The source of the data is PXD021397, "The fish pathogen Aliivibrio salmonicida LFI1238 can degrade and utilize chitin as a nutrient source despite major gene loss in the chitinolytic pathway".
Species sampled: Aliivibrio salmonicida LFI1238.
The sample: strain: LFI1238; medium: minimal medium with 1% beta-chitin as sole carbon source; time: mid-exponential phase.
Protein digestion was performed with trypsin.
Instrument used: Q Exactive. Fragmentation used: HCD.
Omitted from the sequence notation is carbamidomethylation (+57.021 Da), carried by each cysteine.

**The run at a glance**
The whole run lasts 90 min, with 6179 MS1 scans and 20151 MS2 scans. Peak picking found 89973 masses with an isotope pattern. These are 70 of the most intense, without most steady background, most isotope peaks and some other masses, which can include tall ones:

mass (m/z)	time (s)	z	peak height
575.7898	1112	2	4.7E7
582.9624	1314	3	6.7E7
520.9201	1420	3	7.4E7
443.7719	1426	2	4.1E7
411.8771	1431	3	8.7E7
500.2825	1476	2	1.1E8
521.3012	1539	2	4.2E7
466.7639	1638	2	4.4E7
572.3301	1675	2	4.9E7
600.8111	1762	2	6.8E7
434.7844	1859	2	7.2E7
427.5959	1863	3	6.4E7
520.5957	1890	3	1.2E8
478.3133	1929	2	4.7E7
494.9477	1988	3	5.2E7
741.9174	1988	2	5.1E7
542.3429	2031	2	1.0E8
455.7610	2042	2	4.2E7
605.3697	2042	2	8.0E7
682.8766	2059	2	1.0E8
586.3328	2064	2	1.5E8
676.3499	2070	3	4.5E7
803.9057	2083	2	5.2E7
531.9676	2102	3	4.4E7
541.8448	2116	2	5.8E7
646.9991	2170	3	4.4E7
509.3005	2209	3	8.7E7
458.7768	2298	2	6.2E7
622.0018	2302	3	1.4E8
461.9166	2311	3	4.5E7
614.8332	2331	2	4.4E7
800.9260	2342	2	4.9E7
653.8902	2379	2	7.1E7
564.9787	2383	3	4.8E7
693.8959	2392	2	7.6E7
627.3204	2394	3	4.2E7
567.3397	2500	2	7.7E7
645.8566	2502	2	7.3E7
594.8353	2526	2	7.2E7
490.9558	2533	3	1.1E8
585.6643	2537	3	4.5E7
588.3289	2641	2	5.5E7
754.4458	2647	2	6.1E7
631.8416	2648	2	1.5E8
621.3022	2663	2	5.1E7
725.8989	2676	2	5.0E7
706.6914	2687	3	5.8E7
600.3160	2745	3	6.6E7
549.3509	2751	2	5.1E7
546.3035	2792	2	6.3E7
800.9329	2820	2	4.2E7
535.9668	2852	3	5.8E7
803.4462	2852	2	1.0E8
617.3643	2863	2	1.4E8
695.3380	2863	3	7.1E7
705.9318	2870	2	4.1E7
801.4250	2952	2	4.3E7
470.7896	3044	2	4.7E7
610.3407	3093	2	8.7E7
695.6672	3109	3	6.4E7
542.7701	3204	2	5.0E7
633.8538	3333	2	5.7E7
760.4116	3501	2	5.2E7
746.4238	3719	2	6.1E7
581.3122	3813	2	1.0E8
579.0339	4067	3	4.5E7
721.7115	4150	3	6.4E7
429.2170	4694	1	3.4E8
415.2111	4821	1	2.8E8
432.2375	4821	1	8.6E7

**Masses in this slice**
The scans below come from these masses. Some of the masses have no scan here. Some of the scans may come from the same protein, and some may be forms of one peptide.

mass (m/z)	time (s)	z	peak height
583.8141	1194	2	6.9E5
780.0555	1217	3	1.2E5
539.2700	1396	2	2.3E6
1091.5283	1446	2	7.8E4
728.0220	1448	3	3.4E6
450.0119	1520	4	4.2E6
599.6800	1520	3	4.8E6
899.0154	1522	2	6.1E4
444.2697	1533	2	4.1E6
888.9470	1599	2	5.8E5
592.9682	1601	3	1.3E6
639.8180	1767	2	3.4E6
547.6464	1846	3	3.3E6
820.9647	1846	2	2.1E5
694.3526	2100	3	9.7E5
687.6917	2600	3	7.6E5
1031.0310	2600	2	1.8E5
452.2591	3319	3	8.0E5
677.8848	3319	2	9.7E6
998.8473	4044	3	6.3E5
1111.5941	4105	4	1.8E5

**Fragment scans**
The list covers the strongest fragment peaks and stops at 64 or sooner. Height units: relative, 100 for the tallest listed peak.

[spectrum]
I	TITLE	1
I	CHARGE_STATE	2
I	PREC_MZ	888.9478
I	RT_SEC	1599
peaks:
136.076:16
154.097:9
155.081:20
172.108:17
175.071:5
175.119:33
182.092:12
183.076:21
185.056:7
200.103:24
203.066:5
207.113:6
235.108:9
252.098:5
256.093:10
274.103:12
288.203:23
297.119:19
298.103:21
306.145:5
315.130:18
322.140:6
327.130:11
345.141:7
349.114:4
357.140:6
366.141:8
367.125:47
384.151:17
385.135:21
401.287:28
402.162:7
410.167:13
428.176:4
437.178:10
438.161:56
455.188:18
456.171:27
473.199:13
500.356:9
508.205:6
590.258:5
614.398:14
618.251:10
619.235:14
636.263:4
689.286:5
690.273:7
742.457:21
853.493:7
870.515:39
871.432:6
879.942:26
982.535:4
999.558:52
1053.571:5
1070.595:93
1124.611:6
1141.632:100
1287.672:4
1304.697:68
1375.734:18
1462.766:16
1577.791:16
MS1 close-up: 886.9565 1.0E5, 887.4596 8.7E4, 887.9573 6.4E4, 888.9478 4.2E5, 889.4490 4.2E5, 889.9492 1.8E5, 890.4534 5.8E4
Potential peptides:
#1 QADSAYAAEQQNVILR (confidence 99%)
From: Outer membrane protein TolC (tolC, B6ELZ6)
Peak assignments: y1 at 175.119, y2 at 288.203, y3 at 401.287, y4 at 500.356, y5 at 614.398, y6 at 742.457, y7 at 870.515, y8 at 999.558, y9 at 1070.595, y10 at 1141.632, y11 at 1304.697, y12 at 1375.734, y13 at 1462.766, y14 at 1577.791, b2 at 200.103, b3 at 315.130, b4 at 402.162, b5 at 473.199, b6 at 636.263, y7-NH3 at 853.493, y8-NH3 at 982.535, y9-NH3 at 1053.571, y10-NH3 at 1124.611, y11-NH3 at 1287.672, b2-H2O at 182.092, b2-NH3 at 183.076, b3-H2O at 297.119, b3-NH3 at 298.103, b4-H2O at 384.151, b4-NH3 at 385.135, b5-H2O at 455.188, b5-NH3 at 456.171, b6-H2O at 618.251, b6-NH3 at 619.235, b7-H2O at 689.286, b7-NH3 at 690.273, a2 at 172.108, precursor-H2O++ at 879.942, DS-CO internal at 175.071, DS-H2O internal at 185.056, DS internal at 203.066, AY-CO internal at 207.113, AY internal at 235.108, ADS-H2O internal at 256.093, ADS internal at 274.103, AYA internal at 306.145, SAY internal at 322.140, ADSA internal at 345.141, imm Y at 136.076

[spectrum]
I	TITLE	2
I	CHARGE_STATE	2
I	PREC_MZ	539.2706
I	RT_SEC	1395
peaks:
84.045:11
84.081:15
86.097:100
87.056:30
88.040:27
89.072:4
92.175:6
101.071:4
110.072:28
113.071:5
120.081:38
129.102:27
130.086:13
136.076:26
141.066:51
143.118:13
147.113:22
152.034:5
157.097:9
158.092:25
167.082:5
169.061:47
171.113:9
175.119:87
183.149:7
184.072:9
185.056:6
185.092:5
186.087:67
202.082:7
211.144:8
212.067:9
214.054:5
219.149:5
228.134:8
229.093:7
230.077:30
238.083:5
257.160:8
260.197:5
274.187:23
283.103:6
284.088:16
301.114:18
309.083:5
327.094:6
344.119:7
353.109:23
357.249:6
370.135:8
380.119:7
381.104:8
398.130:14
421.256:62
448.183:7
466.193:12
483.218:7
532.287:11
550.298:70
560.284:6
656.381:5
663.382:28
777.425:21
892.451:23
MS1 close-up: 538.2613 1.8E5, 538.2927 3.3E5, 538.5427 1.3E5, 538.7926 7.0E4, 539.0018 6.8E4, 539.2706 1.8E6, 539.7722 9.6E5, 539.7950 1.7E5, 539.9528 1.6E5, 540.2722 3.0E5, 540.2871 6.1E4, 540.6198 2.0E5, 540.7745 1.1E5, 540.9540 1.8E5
Potential peptides:
#1 ANDNLEFVR (confidence 99%)
From: Outer membrane protein TolC (tolC, B6ELZ6)
Peak assignments: y1 at 175.119, y2 at 274.187, y3 at 421.256, y4 at 550.298, y5 at 663.382, y6 at 777.425, y7 at 892.451, b2 at 186.087, b3 at 301.114, y2-NH3 at 257.160, y4-H2O at 532.287, b2-NH3 at 169.061, b3-H2O at 283.103, b3-NH3 at 284.088, b4-NH3 at 398.130, a2 at 158.092, ND-CO internal at 202.082, NL internal at 228.134, ND internal at 230.077, NDN internal at 344.119, imm E-H2O at 84.045, imm L/I at 86.097, imm N at 87.056, imm D at 88.040, imm F at 120.081

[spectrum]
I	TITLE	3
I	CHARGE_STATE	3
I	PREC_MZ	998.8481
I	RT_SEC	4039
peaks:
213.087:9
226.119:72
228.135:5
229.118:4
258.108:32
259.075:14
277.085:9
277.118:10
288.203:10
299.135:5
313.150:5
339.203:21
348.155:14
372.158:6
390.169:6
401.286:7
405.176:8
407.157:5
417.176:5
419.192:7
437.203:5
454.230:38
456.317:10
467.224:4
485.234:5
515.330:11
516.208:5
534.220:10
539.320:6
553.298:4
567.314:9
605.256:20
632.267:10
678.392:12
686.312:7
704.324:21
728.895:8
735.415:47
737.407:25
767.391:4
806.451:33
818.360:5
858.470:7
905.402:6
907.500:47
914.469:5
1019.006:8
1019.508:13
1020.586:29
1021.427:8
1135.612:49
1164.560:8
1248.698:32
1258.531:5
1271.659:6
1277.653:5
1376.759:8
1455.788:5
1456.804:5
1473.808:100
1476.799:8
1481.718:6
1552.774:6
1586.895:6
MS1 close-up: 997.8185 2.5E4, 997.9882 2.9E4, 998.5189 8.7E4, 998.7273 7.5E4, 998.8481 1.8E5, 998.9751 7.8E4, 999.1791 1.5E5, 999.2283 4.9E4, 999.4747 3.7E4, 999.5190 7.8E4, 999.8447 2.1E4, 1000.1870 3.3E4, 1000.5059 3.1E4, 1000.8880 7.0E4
Potential peptides:
#1 DAAFEAVNSSQSSLLPQIDLTAGYNILR via the M+1 peak (confidence 98%)
From: Outer membrane protein TolC (tolC, B6ELZ6)
Peak assignments: y2 at 288.203, y3 at 401.286, y4 at 515.330, y5 at 678.392, y6 at 735.415, y7 at 806.451, y8 at 907.500, y9 at 1020.586, y10 at 1135.612, y11 at 1248.698, y12 at 1376.759, y13 at 1473.808, y13++ at 737.407, y14 at 1586.895, b3 at 258.108, b4 at 405.176, b5 at 534.220, b6 at 605.256, b7 at 704.324, b9 at 905.402, y13-H2O at 1455.788, y13-NH3++ at 728.895, b5-H2O at 516.208, b7-H2O at 686.312, PQ internal at 226.119, NI internal at 228.135, ID internal at 229.118, FE internal at 277.118, LPQ internal at 339.203, AFE internal at 348.155, NSSQ internal at 417.176, AAFE internal at 419.192, PQID internal at 454.230, PQIDL internal at 567.314

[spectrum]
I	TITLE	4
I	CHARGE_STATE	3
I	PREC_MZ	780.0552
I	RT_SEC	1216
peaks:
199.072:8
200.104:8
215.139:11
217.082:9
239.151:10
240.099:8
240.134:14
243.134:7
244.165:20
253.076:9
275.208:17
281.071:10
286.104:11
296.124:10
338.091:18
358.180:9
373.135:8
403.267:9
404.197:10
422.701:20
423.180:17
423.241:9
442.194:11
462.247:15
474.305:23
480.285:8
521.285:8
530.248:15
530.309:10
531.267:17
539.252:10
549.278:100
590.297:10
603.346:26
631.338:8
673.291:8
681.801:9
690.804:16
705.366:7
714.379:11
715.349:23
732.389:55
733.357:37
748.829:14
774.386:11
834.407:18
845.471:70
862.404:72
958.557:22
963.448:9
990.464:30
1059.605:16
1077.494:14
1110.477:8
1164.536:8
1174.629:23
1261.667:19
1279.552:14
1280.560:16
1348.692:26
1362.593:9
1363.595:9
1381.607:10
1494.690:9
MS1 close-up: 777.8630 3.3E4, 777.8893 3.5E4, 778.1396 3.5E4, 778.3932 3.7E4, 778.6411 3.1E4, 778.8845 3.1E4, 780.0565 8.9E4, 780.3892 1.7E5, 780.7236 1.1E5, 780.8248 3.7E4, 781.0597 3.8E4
Potential peptides:
#1 RFSASPSEQSSDTLIEEAQKK (confidence 99%)
From: Outer membrane protein TolC (tolC, B6ELZ6)
Peak assignments: y2 at 275.208, y3 at 403.267, y4 at 474.305, y5 at 603.346, y6 at 732.389, y7 at 845.471, y7++ at 423.241, y8 at 958.557, y9 at 1059.605, y9++ at 530.309, y10 at 1174.629, y11 at 1261.667, y11++ at 631.338, y12 at 1348.692, b4 at 462.247, b5 at 549.278, b7 at 733.357, b8 at 862.404, b9 at 990.464, b10 at 1077.494, b10++ at 539.252, b11 at 1164.536, b12 at 1279.552, b13++ at 690.804, y6-H2O at 714.379, b5-H2O at 531.267, b7-H2O at 715.349, b7-H2O++ at 358.180, b8-H2O++ at 422.701, b10-H2O++ at 530.248, b13-H2O at 1362.593, b13-H2O++ at 681.801, a5 at 521.285, a7 at 705.366, a8 at 834.407, precursor-NH3+++ at 774.386, SE-H2O internal at 199.072, AQ internal at 200.104, TL internal at 215.139, SE internal at 217.082, IE internal at 243.134, PSEQ internal at 442.194, b12 M+1 at 1280.560, b13-H2O M+1 at 1363.595

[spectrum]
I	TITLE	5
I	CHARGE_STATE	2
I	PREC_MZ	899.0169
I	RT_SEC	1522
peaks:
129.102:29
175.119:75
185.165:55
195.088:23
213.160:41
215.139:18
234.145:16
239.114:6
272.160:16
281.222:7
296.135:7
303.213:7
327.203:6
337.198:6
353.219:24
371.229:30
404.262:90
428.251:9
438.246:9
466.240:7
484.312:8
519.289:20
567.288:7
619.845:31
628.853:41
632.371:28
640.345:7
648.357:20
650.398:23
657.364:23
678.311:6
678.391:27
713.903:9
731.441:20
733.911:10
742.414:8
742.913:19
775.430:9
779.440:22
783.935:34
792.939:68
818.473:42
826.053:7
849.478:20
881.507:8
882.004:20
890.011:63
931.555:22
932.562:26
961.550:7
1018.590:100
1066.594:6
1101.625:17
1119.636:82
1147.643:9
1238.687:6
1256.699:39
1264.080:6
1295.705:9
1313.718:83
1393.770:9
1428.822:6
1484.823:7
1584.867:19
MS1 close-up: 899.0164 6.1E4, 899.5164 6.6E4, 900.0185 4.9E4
Potential peptides:
#1 VITGLGHTSLSVLDTKR (confidence 99%)
From: Outer membrane protein TolC (tolC, B6ELZ6)
Peak assignments: y1 at 175.119, y2 at 303.213, y3 at 404.262, y4 at 519.289, y5 at 632.371, y6 at 731.441, y7 at 818.473, y8 at 931.555, y9 at 1018.590, y10 at 1119.636, y11 at 1256.699, y11++ at 628.853, y12 at 1313.718, y12++ at 657.364, y13++ at 713.903, y14++ at 742.414, y15 at 1584.867, y15++ at 792.939, y16++ at 849.478, b2 at 213.160, b4 at 371.229, b5 at 484.312, b7 at 678.391, b8 at 779.440, b11 at 1066.594, b14 at 1393.770, y10-H2O at 1101.625, y11-H2O at 1238.687, y11-H2O++ at 619.845, y12-H2O at 1295.705, y12-H2O++ at 648.357, y15-H2O++ at 783.935, b4-H2O at 353.219, b10-H2O at 961.550, b12-H2O at 1147.643, a2 at 185.165, a7 at 650.398, precursor-H2O++ at 890.011, GH internal at 195.088, IT internal at 215.139, HT internal at 239.114, ITG internal at 272.160, GHT internal at 296.135, y8 M+1 at 932.562

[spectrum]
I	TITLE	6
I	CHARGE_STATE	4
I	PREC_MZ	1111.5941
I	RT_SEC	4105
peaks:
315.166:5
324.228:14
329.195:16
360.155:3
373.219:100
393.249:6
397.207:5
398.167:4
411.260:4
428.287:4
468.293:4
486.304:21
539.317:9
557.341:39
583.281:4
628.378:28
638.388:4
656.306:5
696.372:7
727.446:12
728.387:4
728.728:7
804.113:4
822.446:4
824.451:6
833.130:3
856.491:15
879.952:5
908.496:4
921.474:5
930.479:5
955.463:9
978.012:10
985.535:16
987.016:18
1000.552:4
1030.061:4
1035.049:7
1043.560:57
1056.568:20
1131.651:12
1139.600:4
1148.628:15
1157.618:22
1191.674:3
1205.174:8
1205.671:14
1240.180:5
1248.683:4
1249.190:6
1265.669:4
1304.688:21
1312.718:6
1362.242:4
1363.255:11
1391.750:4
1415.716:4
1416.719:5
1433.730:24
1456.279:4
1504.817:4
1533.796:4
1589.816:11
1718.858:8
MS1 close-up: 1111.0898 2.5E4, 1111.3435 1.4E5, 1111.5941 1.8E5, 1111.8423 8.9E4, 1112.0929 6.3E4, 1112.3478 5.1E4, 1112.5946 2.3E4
Potential peptides: no confident match

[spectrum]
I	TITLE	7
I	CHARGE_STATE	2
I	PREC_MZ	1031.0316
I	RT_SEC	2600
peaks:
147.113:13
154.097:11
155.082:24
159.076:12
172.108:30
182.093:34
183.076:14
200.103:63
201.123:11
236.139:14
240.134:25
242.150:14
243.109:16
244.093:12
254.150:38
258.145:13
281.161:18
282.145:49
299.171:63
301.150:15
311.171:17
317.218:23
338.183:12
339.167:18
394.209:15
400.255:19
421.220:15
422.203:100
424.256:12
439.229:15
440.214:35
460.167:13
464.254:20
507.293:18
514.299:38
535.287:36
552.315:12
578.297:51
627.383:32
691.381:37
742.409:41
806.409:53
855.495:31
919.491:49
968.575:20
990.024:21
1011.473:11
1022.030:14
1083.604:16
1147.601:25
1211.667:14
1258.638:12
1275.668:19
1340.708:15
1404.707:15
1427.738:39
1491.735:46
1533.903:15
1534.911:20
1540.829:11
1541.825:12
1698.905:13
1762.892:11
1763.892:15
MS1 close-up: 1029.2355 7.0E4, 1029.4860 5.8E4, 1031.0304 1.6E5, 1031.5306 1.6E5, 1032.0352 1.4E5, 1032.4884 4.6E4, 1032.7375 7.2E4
Potential peptides:
#1 QAVGTLSEQDIIDINM(ox)GLK (confidence 99%)
From: Outer membrane protein TolC (tolC, B6ELZ6)
Peak assignments: y1 at 147.113, y3 at 317.218, y4 at 464.254, y5 at 578.297, y6 at 691.381, y7 at 806.409, y8 at 919.491, y10 at 1147.601, y11 at 1275.668, y12 at 1404.707, y13 at 1491.735, y16 at 1762.892, b2 at 200.103, b3 at 299.171, y4-CH4SO at 400.255, y5-CH4SO at 514.299, y6-CH4SO at 627.383, y7-CH4SO at 742.409, y8-CH4SO at 855.495, y9-CH4SO at 968.575, y10-CH4SO at 1083.604, y11-CH4SO at 1211.667, y11-NH3 at 1258.638, y12-CH4SO at 1340.708, y13-CH4SO at 1427.738, y14-CH4SO at 1540.829, b2-H2O at 182.093, b2-NH3 at 183.076, b3-H2O at 281.161, b3-NH3 at 282.145, b4-H2O at 338.183, b4-NH3 at 339.167, b5-H2O at 439.229, b5-NH3 at 440.214, b6-H2O at 552.315, b10-H2O at 1011.473, a2 at 172.108, precursor-H2O++ at 1022.030, GT internal at 159.076, LS internal at 201.123, VGT-H2O internal at 240.134, QD internal at 244.093, VGT internal at 258.145, SEQD internal at 460.167, y14-CH4SO M+1 at 1541.825, y16 M+1 at 1763.892

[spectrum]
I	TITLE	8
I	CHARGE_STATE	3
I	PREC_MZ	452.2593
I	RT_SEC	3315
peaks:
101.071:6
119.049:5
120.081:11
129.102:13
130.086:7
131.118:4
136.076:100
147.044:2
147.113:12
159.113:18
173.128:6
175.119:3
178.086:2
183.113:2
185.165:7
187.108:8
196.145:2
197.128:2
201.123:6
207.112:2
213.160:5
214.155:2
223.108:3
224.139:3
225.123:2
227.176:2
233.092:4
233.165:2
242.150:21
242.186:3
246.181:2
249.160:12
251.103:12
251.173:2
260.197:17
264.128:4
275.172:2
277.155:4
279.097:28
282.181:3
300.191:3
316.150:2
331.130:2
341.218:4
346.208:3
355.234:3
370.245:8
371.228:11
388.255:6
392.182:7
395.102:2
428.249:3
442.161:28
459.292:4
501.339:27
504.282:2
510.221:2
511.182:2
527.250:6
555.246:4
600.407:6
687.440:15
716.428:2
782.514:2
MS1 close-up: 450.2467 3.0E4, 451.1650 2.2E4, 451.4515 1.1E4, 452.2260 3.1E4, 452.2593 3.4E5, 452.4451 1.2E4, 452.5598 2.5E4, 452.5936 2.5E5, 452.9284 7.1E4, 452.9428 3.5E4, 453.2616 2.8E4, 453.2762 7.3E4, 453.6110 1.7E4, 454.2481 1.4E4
Potential peptides:
#1 YDYILSVLQLK (confidence 99%)
From: Outer membrane protein TolC (tolC, B6ELZ6)
Peak assignments: y1 at 147.113, y2 at 260.197, y3 at 388.255, y4 at 501.339, y4++ at 251.173, y5 at 600.407, y6 at 687.440, b2 at 279.097, b3 at 442.161, b4 at 555.246, y1-H2O at 129.102, y1-NH3 at 130.086, y2-H2O at 242.186, y3-H2O at 370.245, y3-NH3 at 371.228, y7-H2O at 782.514, a2 at 251.103, a4 at 527.250, SV-CO internal at 159.113, LS-CO internal at 173.128, LS-H2O internal at 183.113, VL-CO internal at 185.165, SV internal at 187.108, LS internal at 201.123, VL internal at 213.160, LQ-CO internal at 214.155, IL internal at 227.176, LQ internal at 242.150, YI-CO internal at 249.160, YI internal at 277.155, LSV-H2O internal at 282.181, LSV internal at 300.191, VLQ internal at 341.218, LQL internal at 355.234, DYI internal at 392.182, SVLQ internal at 428.249, imm Q at 101.071, imm Y at 136.076

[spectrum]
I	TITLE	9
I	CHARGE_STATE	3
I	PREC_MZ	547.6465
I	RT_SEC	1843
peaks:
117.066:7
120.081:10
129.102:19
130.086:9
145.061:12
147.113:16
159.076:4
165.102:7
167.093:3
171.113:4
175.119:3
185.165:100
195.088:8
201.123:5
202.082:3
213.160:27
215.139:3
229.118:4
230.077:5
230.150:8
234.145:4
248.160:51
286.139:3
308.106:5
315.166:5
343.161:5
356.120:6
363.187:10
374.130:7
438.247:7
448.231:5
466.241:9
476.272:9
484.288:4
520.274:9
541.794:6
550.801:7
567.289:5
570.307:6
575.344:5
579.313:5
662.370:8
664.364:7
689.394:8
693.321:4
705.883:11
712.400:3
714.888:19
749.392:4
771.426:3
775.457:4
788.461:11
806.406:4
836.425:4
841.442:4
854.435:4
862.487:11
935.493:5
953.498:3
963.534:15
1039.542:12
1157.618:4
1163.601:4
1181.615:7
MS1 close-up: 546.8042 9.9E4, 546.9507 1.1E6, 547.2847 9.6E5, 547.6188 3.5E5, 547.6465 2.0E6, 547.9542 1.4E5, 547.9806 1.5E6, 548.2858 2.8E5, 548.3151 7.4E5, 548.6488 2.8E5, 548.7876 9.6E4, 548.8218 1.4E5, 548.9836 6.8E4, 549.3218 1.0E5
Against scan 5, the neutral mass is about 156.10 Da lighter. Recurring here: that scan's b2. Moved by the same mass: scan 5's y2 to 147.113 (y1 here), y3 to 248.160 (y2 here), y4 to 363.187 (y3 here), y5 to 476.272 (y4 here), y6 to 575.344 (y5 here).
Potential peptides:
#1 VITGLGHTSLSVLDTK (confidence 99%)
From: Outer membrane protein TolC (tolC, B6ELZ6)
Peak assignments: y1 at 147.113, y2 at 248.160, y3 at 363.187, y4 at 476.272, y5 at 575.344, y6 at 662.370, y7 at 775.457, y8 at 862.487, y9 at 963.534, y10++ at 550.801, y11 at 1157.618, y11++ at 579.313, y13++ at 664.364, y14++ at 714.888, y15++ at 771.426, b2 at 213.160, y1-H2O at 129.102, y1-NH3 at 130.086, y2-H2O at 230.150, y10-H2O++ at 541.794, y11-H2O++ at 570.307, y14-H2O++ at 705.883, a2 at 185.165, TG internal at 159.076, GH-CO internal at 167.093, GL internal at 171.113, GH internal at 195.088, SL internal at 201.123, IT internal at 215.139, LD internal at 229.118
Another precursor seems to contribute: SGGGDILPTELDHISK (3+), giving b2 at 145.061, b3 at 202.082, y2 at 234.145, b5 at 374.130, y4 at 484.288, y6 at 712.400, y7 at 841.442, y9 at 1039.542

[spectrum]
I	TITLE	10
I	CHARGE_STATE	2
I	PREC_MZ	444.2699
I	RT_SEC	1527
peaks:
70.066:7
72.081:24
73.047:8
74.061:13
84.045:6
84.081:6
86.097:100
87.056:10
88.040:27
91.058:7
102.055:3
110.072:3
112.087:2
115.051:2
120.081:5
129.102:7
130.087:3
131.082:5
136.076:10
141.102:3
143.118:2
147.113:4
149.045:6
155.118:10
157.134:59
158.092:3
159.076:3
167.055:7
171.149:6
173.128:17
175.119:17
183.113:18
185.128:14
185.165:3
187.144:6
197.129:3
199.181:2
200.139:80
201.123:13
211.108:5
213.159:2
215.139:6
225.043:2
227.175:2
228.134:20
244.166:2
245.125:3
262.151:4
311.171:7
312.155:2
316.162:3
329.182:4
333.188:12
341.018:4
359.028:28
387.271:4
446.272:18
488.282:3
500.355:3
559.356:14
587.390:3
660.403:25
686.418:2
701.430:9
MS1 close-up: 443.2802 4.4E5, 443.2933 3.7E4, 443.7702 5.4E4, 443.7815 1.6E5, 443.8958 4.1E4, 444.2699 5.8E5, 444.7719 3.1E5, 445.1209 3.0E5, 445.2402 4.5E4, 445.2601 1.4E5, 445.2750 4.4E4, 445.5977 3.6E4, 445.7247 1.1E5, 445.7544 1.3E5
Potential peptides:
#1 NLTLLASR (confidence 99%)
From: Outer membrane protein TolC (tolC, B6ELZ6)
Peak assignments: y1 at 175.119, y2 at 262.151, y3 at 333.188, y4 at 446.272, y5 at 559.356, y6 at 660.403, b2 at 228.134, b3 at 329.182, y1-NH3 at 158.092, y2-NH3 at 245.125, y3-NH3 at 316.162, b2-NH3 at 211.108, b3-H2O at 311.171, b3-NH3 at 312.155, a1 at 87.056, a2 at 200.139, AS-CO internal at 131.082, LA-CO internal at 157.134, AS internal at 159.076, LA internal at 185.128, LT-CO internal at 187.144, LT-H2O internal at 197.129, LL-CO internal at 199.181, LT internal at 215.139, LL internal at 227.175, imm T at 74.061, imm L/I at 86.097, imm R-NH3 at 112.087

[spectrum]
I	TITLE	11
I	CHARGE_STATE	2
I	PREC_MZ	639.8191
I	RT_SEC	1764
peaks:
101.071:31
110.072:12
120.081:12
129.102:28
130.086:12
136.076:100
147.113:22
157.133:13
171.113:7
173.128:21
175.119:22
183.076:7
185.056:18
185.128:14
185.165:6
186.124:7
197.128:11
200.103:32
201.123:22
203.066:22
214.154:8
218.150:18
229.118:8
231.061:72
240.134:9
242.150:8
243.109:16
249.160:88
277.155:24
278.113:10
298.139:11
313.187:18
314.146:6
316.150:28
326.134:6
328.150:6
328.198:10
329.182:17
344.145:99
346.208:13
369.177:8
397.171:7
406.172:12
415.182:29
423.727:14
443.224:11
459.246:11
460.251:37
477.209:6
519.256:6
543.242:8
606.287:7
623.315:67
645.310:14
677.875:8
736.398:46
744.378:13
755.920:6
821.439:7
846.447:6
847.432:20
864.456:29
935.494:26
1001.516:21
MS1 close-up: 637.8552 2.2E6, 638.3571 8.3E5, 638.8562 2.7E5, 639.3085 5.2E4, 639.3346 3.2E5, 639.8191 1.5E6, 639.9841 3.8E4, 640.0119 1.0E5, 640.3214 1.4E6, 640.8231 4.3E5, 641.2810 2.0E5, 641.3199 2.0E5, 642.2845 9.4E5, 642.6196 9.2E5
Potential peptides:
#1 DDLAQIYNQAK (confidence 99%)
From: Outer membrane protein TolC (tolC, B6ELZ6)
Peak assignments: y1 at 147.113, y2 at 218.150, y3 at 346.208, y4 at 460.251, y5 at 623.315, y6 at 736.398, y7 at 864.456, y8 at 935.494, b2 at 231.061, b3 at 344.145, b4 at 415.182, b5 at 543.242, y1-H2O at 129.102, y1-NH3 at 130.086, y2-NH3 at 201.123, y3-H2O at 328.198, y3-NH3 at 329.182, y4-NH3 at 443.224, y5-NH3 at 606.287, y7-NH3 at 847.432, b3-H2O at 326.134, b4-H2O at 397.171, a2 at 203.066, a3 at 316.150, LA-CO internal at 157.133, LA internal at 185.128, AQ internal at 200.103, QI-CO internal at 214.154, DL internal at 229.118, QI internal at 242.150, NQ internal at 243.109, IY-CO internal at 249.160, IY internal at 277.155, YN internal at 278.113, LAQ internal at 313.187, NQA internal at 314.146, YNQ internal at 406.172, YNQA internal at 477.209, QIYN internal at 519.256, imm Q at 101.071, imm Y at 136.076

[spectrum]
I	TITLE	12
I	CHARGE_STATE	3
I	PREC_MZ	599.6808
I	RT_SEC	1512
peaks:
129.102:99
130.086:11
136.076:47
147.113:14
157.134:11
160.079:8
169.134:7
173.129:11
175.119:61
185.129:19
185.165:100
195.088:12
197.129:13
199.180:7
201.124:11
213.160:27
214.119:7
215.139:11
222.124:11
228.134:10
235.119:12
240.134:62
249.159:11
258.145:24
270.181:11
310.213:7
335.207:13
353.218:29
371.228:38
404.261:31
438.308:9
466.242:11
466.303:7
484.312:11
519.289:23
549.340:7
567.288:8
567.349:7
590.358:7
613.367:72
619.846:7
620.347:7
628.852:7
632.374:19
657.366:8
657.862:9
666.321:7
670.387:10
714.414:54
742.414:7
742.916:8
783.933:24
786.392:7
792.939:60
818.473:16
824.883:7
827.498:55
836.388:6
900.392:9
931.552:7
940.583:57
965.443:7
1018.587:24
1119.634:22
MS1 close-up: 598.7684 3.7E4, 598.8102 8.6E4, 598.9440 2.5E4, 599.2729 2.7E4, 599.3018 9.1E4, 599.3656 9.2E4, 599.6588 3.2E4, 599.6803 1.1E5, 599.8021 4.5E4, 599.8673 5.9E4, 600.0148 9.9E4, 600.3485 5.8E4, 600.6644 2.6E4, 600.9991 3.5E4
Same neutral mass as scan 5, at another charge and at about the same time. Recurring here: that scan's y7, y8, y9, y10, y11++, y12++, y14++ and y15++.
Potential peptides:
#1 VITGLGHTSLSVLDTKR (confidence 99%)
From: Outer membrane protein TolC (tolC, B6ELZ6)
Peak assignments: y1 at 175.119, y3 at 404.261, y4 at 519.289, y5 at 632.374, y7 at 818.473, y8 at 931.552, y9 at 1018.587, y10 at 1119.634, y11++ at 628.852, y12++ at 657.366, y14++ at 742.414, y15++ at 792.939, b2 at 213.160, b4 at 371.228, b5 at 484.312, y6-NH3 at 714.414, y11-H2O++ at 619.846, y15-H2O++ at 783.933, b4-H2O at 353.218, b5-H2O at 466.303, a2 at 185.165, SL-CO internal at 173.129, GH internal at 195.088, IT-H2O internal at 197.129, SL internal at 201.124, IT internal at 215.139, GLG internal at 228.134, y11-H2O++ M+1 at 620.347, y12++ M+1 at 657.862, y14++ M+1 at 742.916

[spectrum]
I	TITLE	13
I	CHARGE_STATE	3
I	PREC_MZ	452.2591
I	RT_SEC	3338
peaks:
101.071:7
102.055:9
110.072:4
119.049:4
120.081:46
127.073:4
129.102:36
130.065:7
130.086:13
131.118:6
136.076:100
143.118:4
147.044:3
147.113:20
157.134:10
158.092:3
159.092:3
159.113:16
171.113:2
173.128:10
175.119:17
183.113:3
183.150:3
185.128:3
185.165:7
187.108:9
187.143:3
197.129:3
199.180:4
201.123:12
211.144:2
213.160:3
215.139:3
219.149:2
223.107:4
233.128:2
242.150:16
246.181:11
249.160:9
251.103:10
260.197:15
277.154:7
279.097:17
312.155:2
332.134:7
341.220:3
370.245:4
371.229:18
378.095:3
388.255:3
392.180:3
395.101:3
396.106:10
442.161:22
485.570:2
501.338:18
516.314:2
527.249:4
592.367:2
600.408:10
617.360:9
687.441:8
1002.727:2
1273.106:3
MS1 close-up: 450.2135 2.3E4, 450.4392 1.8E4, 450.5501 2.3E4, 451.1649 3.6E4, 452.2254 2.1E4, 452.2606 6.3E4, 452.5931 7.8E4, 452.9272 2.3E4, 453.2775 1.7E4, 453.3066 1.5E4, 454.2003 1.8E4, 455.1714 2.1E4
Same precursor as scan 8 and at about the same time. Recurring here: that scan's b2, b3, y1, y2, y3, y4, y5 and y6.
Potential peptides:
#1 YDYILSVLQLK (confidence 99%)
From: Outer membrane protein TolC (tolC, B6ELZ6)
Peak assignments: y1 at 147.113, y2 at 260.197, y3 at 388.255, y4 at 501.338, y5 at 600.408, y6 at 687.441, b2 at 279.097, b3 at 442.161, y1-H2O at 129.102, y1-NH3 at 130.086, y3-H2O at 370.245, y3-NH3 at 371.229, a2 at 251.103, SV-CO internal at 159.113, LS-CO internal at 173.128, LS-H2O internal at 183.113, VL-CO internal at 185.165, SV internal at 187.108, LS internal at 201.123, VL internal at 213.160, LQ internal at 242.150, YI-CO internal at 249.160, YI internal at 277.154, VLQ internal at 341.220, DYI internal at 392.180, imm Q at 101.071, imm Y at 136.076

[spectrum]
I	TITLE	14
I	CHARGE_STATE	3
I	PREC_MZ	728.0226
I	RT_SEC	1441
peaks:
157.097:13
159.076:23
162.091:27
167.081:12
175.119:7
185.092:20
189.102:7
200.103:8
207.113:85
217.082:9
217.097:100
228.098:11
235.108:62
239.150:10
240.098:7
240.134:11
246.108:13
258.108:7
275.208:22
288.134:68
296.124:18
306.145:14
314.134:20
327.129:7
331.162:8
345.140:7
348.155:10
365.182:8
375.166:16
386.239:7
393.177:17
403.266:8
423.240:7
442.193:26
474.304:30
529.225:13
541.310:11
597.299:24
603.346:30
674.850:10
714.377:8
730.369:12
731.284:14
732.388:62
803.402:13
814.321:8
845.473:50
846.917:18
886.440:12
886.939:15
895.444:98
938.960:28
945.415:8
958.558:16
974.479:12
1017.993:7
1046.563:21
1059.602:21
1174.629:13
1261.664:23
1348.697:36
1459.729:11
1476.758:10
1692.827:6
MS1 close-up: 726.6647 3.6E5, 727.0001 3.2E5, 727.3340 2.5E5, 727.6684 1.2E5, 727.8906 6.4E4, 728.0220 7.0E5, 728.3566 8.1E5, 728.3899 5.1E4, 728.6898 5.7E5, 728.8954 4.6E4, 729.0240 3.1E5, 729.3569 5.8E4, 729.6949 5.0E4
Compared with scan 4, this peptide measures about 156.10 Da lighter. The peaks in common include scan 4's y6, y7, y7++, y8, y9, y10, y11 and y12. Moved by the same mass: that scan's b4 to 306.145 (b3 here), b5 to 393.177 (b4 here).
Potential peptides:
#1 FSASPSEQSSDTLIEEAQKK (confidence 99%)
From: Outer membrane protein TolC (tolC, B6ELZ6)
Peak assignments: y2 at 275.208, y3 at 403.266, y4 at 474.304, y5 at 603.346, y6 at 732.388, y7 at 845.473, y7++ at 423.240, y8 at 958.558, y9 at 1059.602, y10 at 1174.629, y11 at 1261.664, y12 at 1348.697, y12++ at 674.850, y13 at 1476.758, y14++ at 803.402, y15 at 1692.827, y15++ at 846.917, y16++ at 895.444, y17++ at 938.960, y18++ at 974.479, y19++ at 1017.993, b2 at 235.108, b3 at 306.145, b4 at 393.177, y3-NH3 at 386.239, y6-H2O at 714.377, y13-NH3 at 1459.729, y13-NH3++ at 730.369, y16-H2O++ at 886.440, y16-NH3++ at 886.939, b2-H2O at 217.097, b3-H2O at 288.134, b4-H2O at 375.166, a2 at 207.113, a4 at 365.182, SP-CO internal at 157.097, SA internal at 159.076, SP-H2O internal at 167.081, SP internal at 185.092, AQ internal at 200.103, SE internal at 217.082, SAS-H2O internal at 228.098, EQ-H2O internal at 240.098, SAS internal at 246.108, EQ internal at 258.108, PSE-H2O internal at 296.124, PSE internal at 314.134, SEQ-H2O internal at 327.129, SEQ internal at 345.140, PSEQ internal at 442.193, PSEQS internal at 529.225

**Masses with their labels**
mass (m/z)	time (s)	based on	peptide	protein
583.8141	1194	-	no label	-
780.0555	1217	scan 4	RFSASPSEQSSDTLIEEAQKK	tolC
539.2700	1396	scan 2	ANDNLEFVR	tolC
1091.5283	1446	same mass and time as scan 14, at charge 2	FSASPSEQSSDTLIEEAQKK	tolC
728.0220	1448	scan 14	FSASPSEQSSDTLIEEAQKK	tolC
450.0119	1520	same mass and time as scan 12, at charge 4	VITGLGHTSLSVLDTKR	tolC
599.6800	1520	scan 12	VITGLGHTSLSVLDTKR	tolC
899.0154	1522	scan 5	VITGLGHTSLSVLDTKR	tolC
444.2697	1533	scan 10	NLTLLASR	tolC
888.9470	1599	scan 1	QADSAYAAEQQNVILR	tolC
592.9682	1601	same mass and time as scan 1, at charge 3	QADSAYAAEQQNVILR	tolC
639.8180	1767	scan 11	DDLAQIYNQAK	tolC
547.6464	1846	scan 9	VITGLGHTSLSVLDTK	tolC
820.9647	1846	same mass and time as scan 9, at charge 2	VITGLGHTSLSVLDTK	tolC
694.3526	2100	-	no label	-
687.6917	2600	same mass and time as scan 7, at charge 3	QAVGTLSEQDIIDINM(ox)GLK	tolC
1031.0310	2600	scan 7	QAVGTLSEQDIIDINM(ox)GLK	tolC
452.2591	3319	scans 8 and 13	YDYILSVLQLK	tolC
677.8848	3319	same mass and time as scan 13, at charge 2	YDYILSVLQLK	tolC
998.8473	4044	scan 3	DAAFEAVNSSQSSLLPQIDLTAGYNILR via the M+1 peak	tolC
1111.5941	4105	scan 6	no label	-

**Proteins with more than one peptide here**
- Scans 1, 2, 3, 4, 5, 7, 8, 9, 10, 11, 12, 13 and 14: 11 peptides of Outer membrane protein TolC (tolC, B6ELZ6). These scans cover residues 23-33, 47-74, 113-128, 139-147, 204-248 and 404-433 of its 441 residues.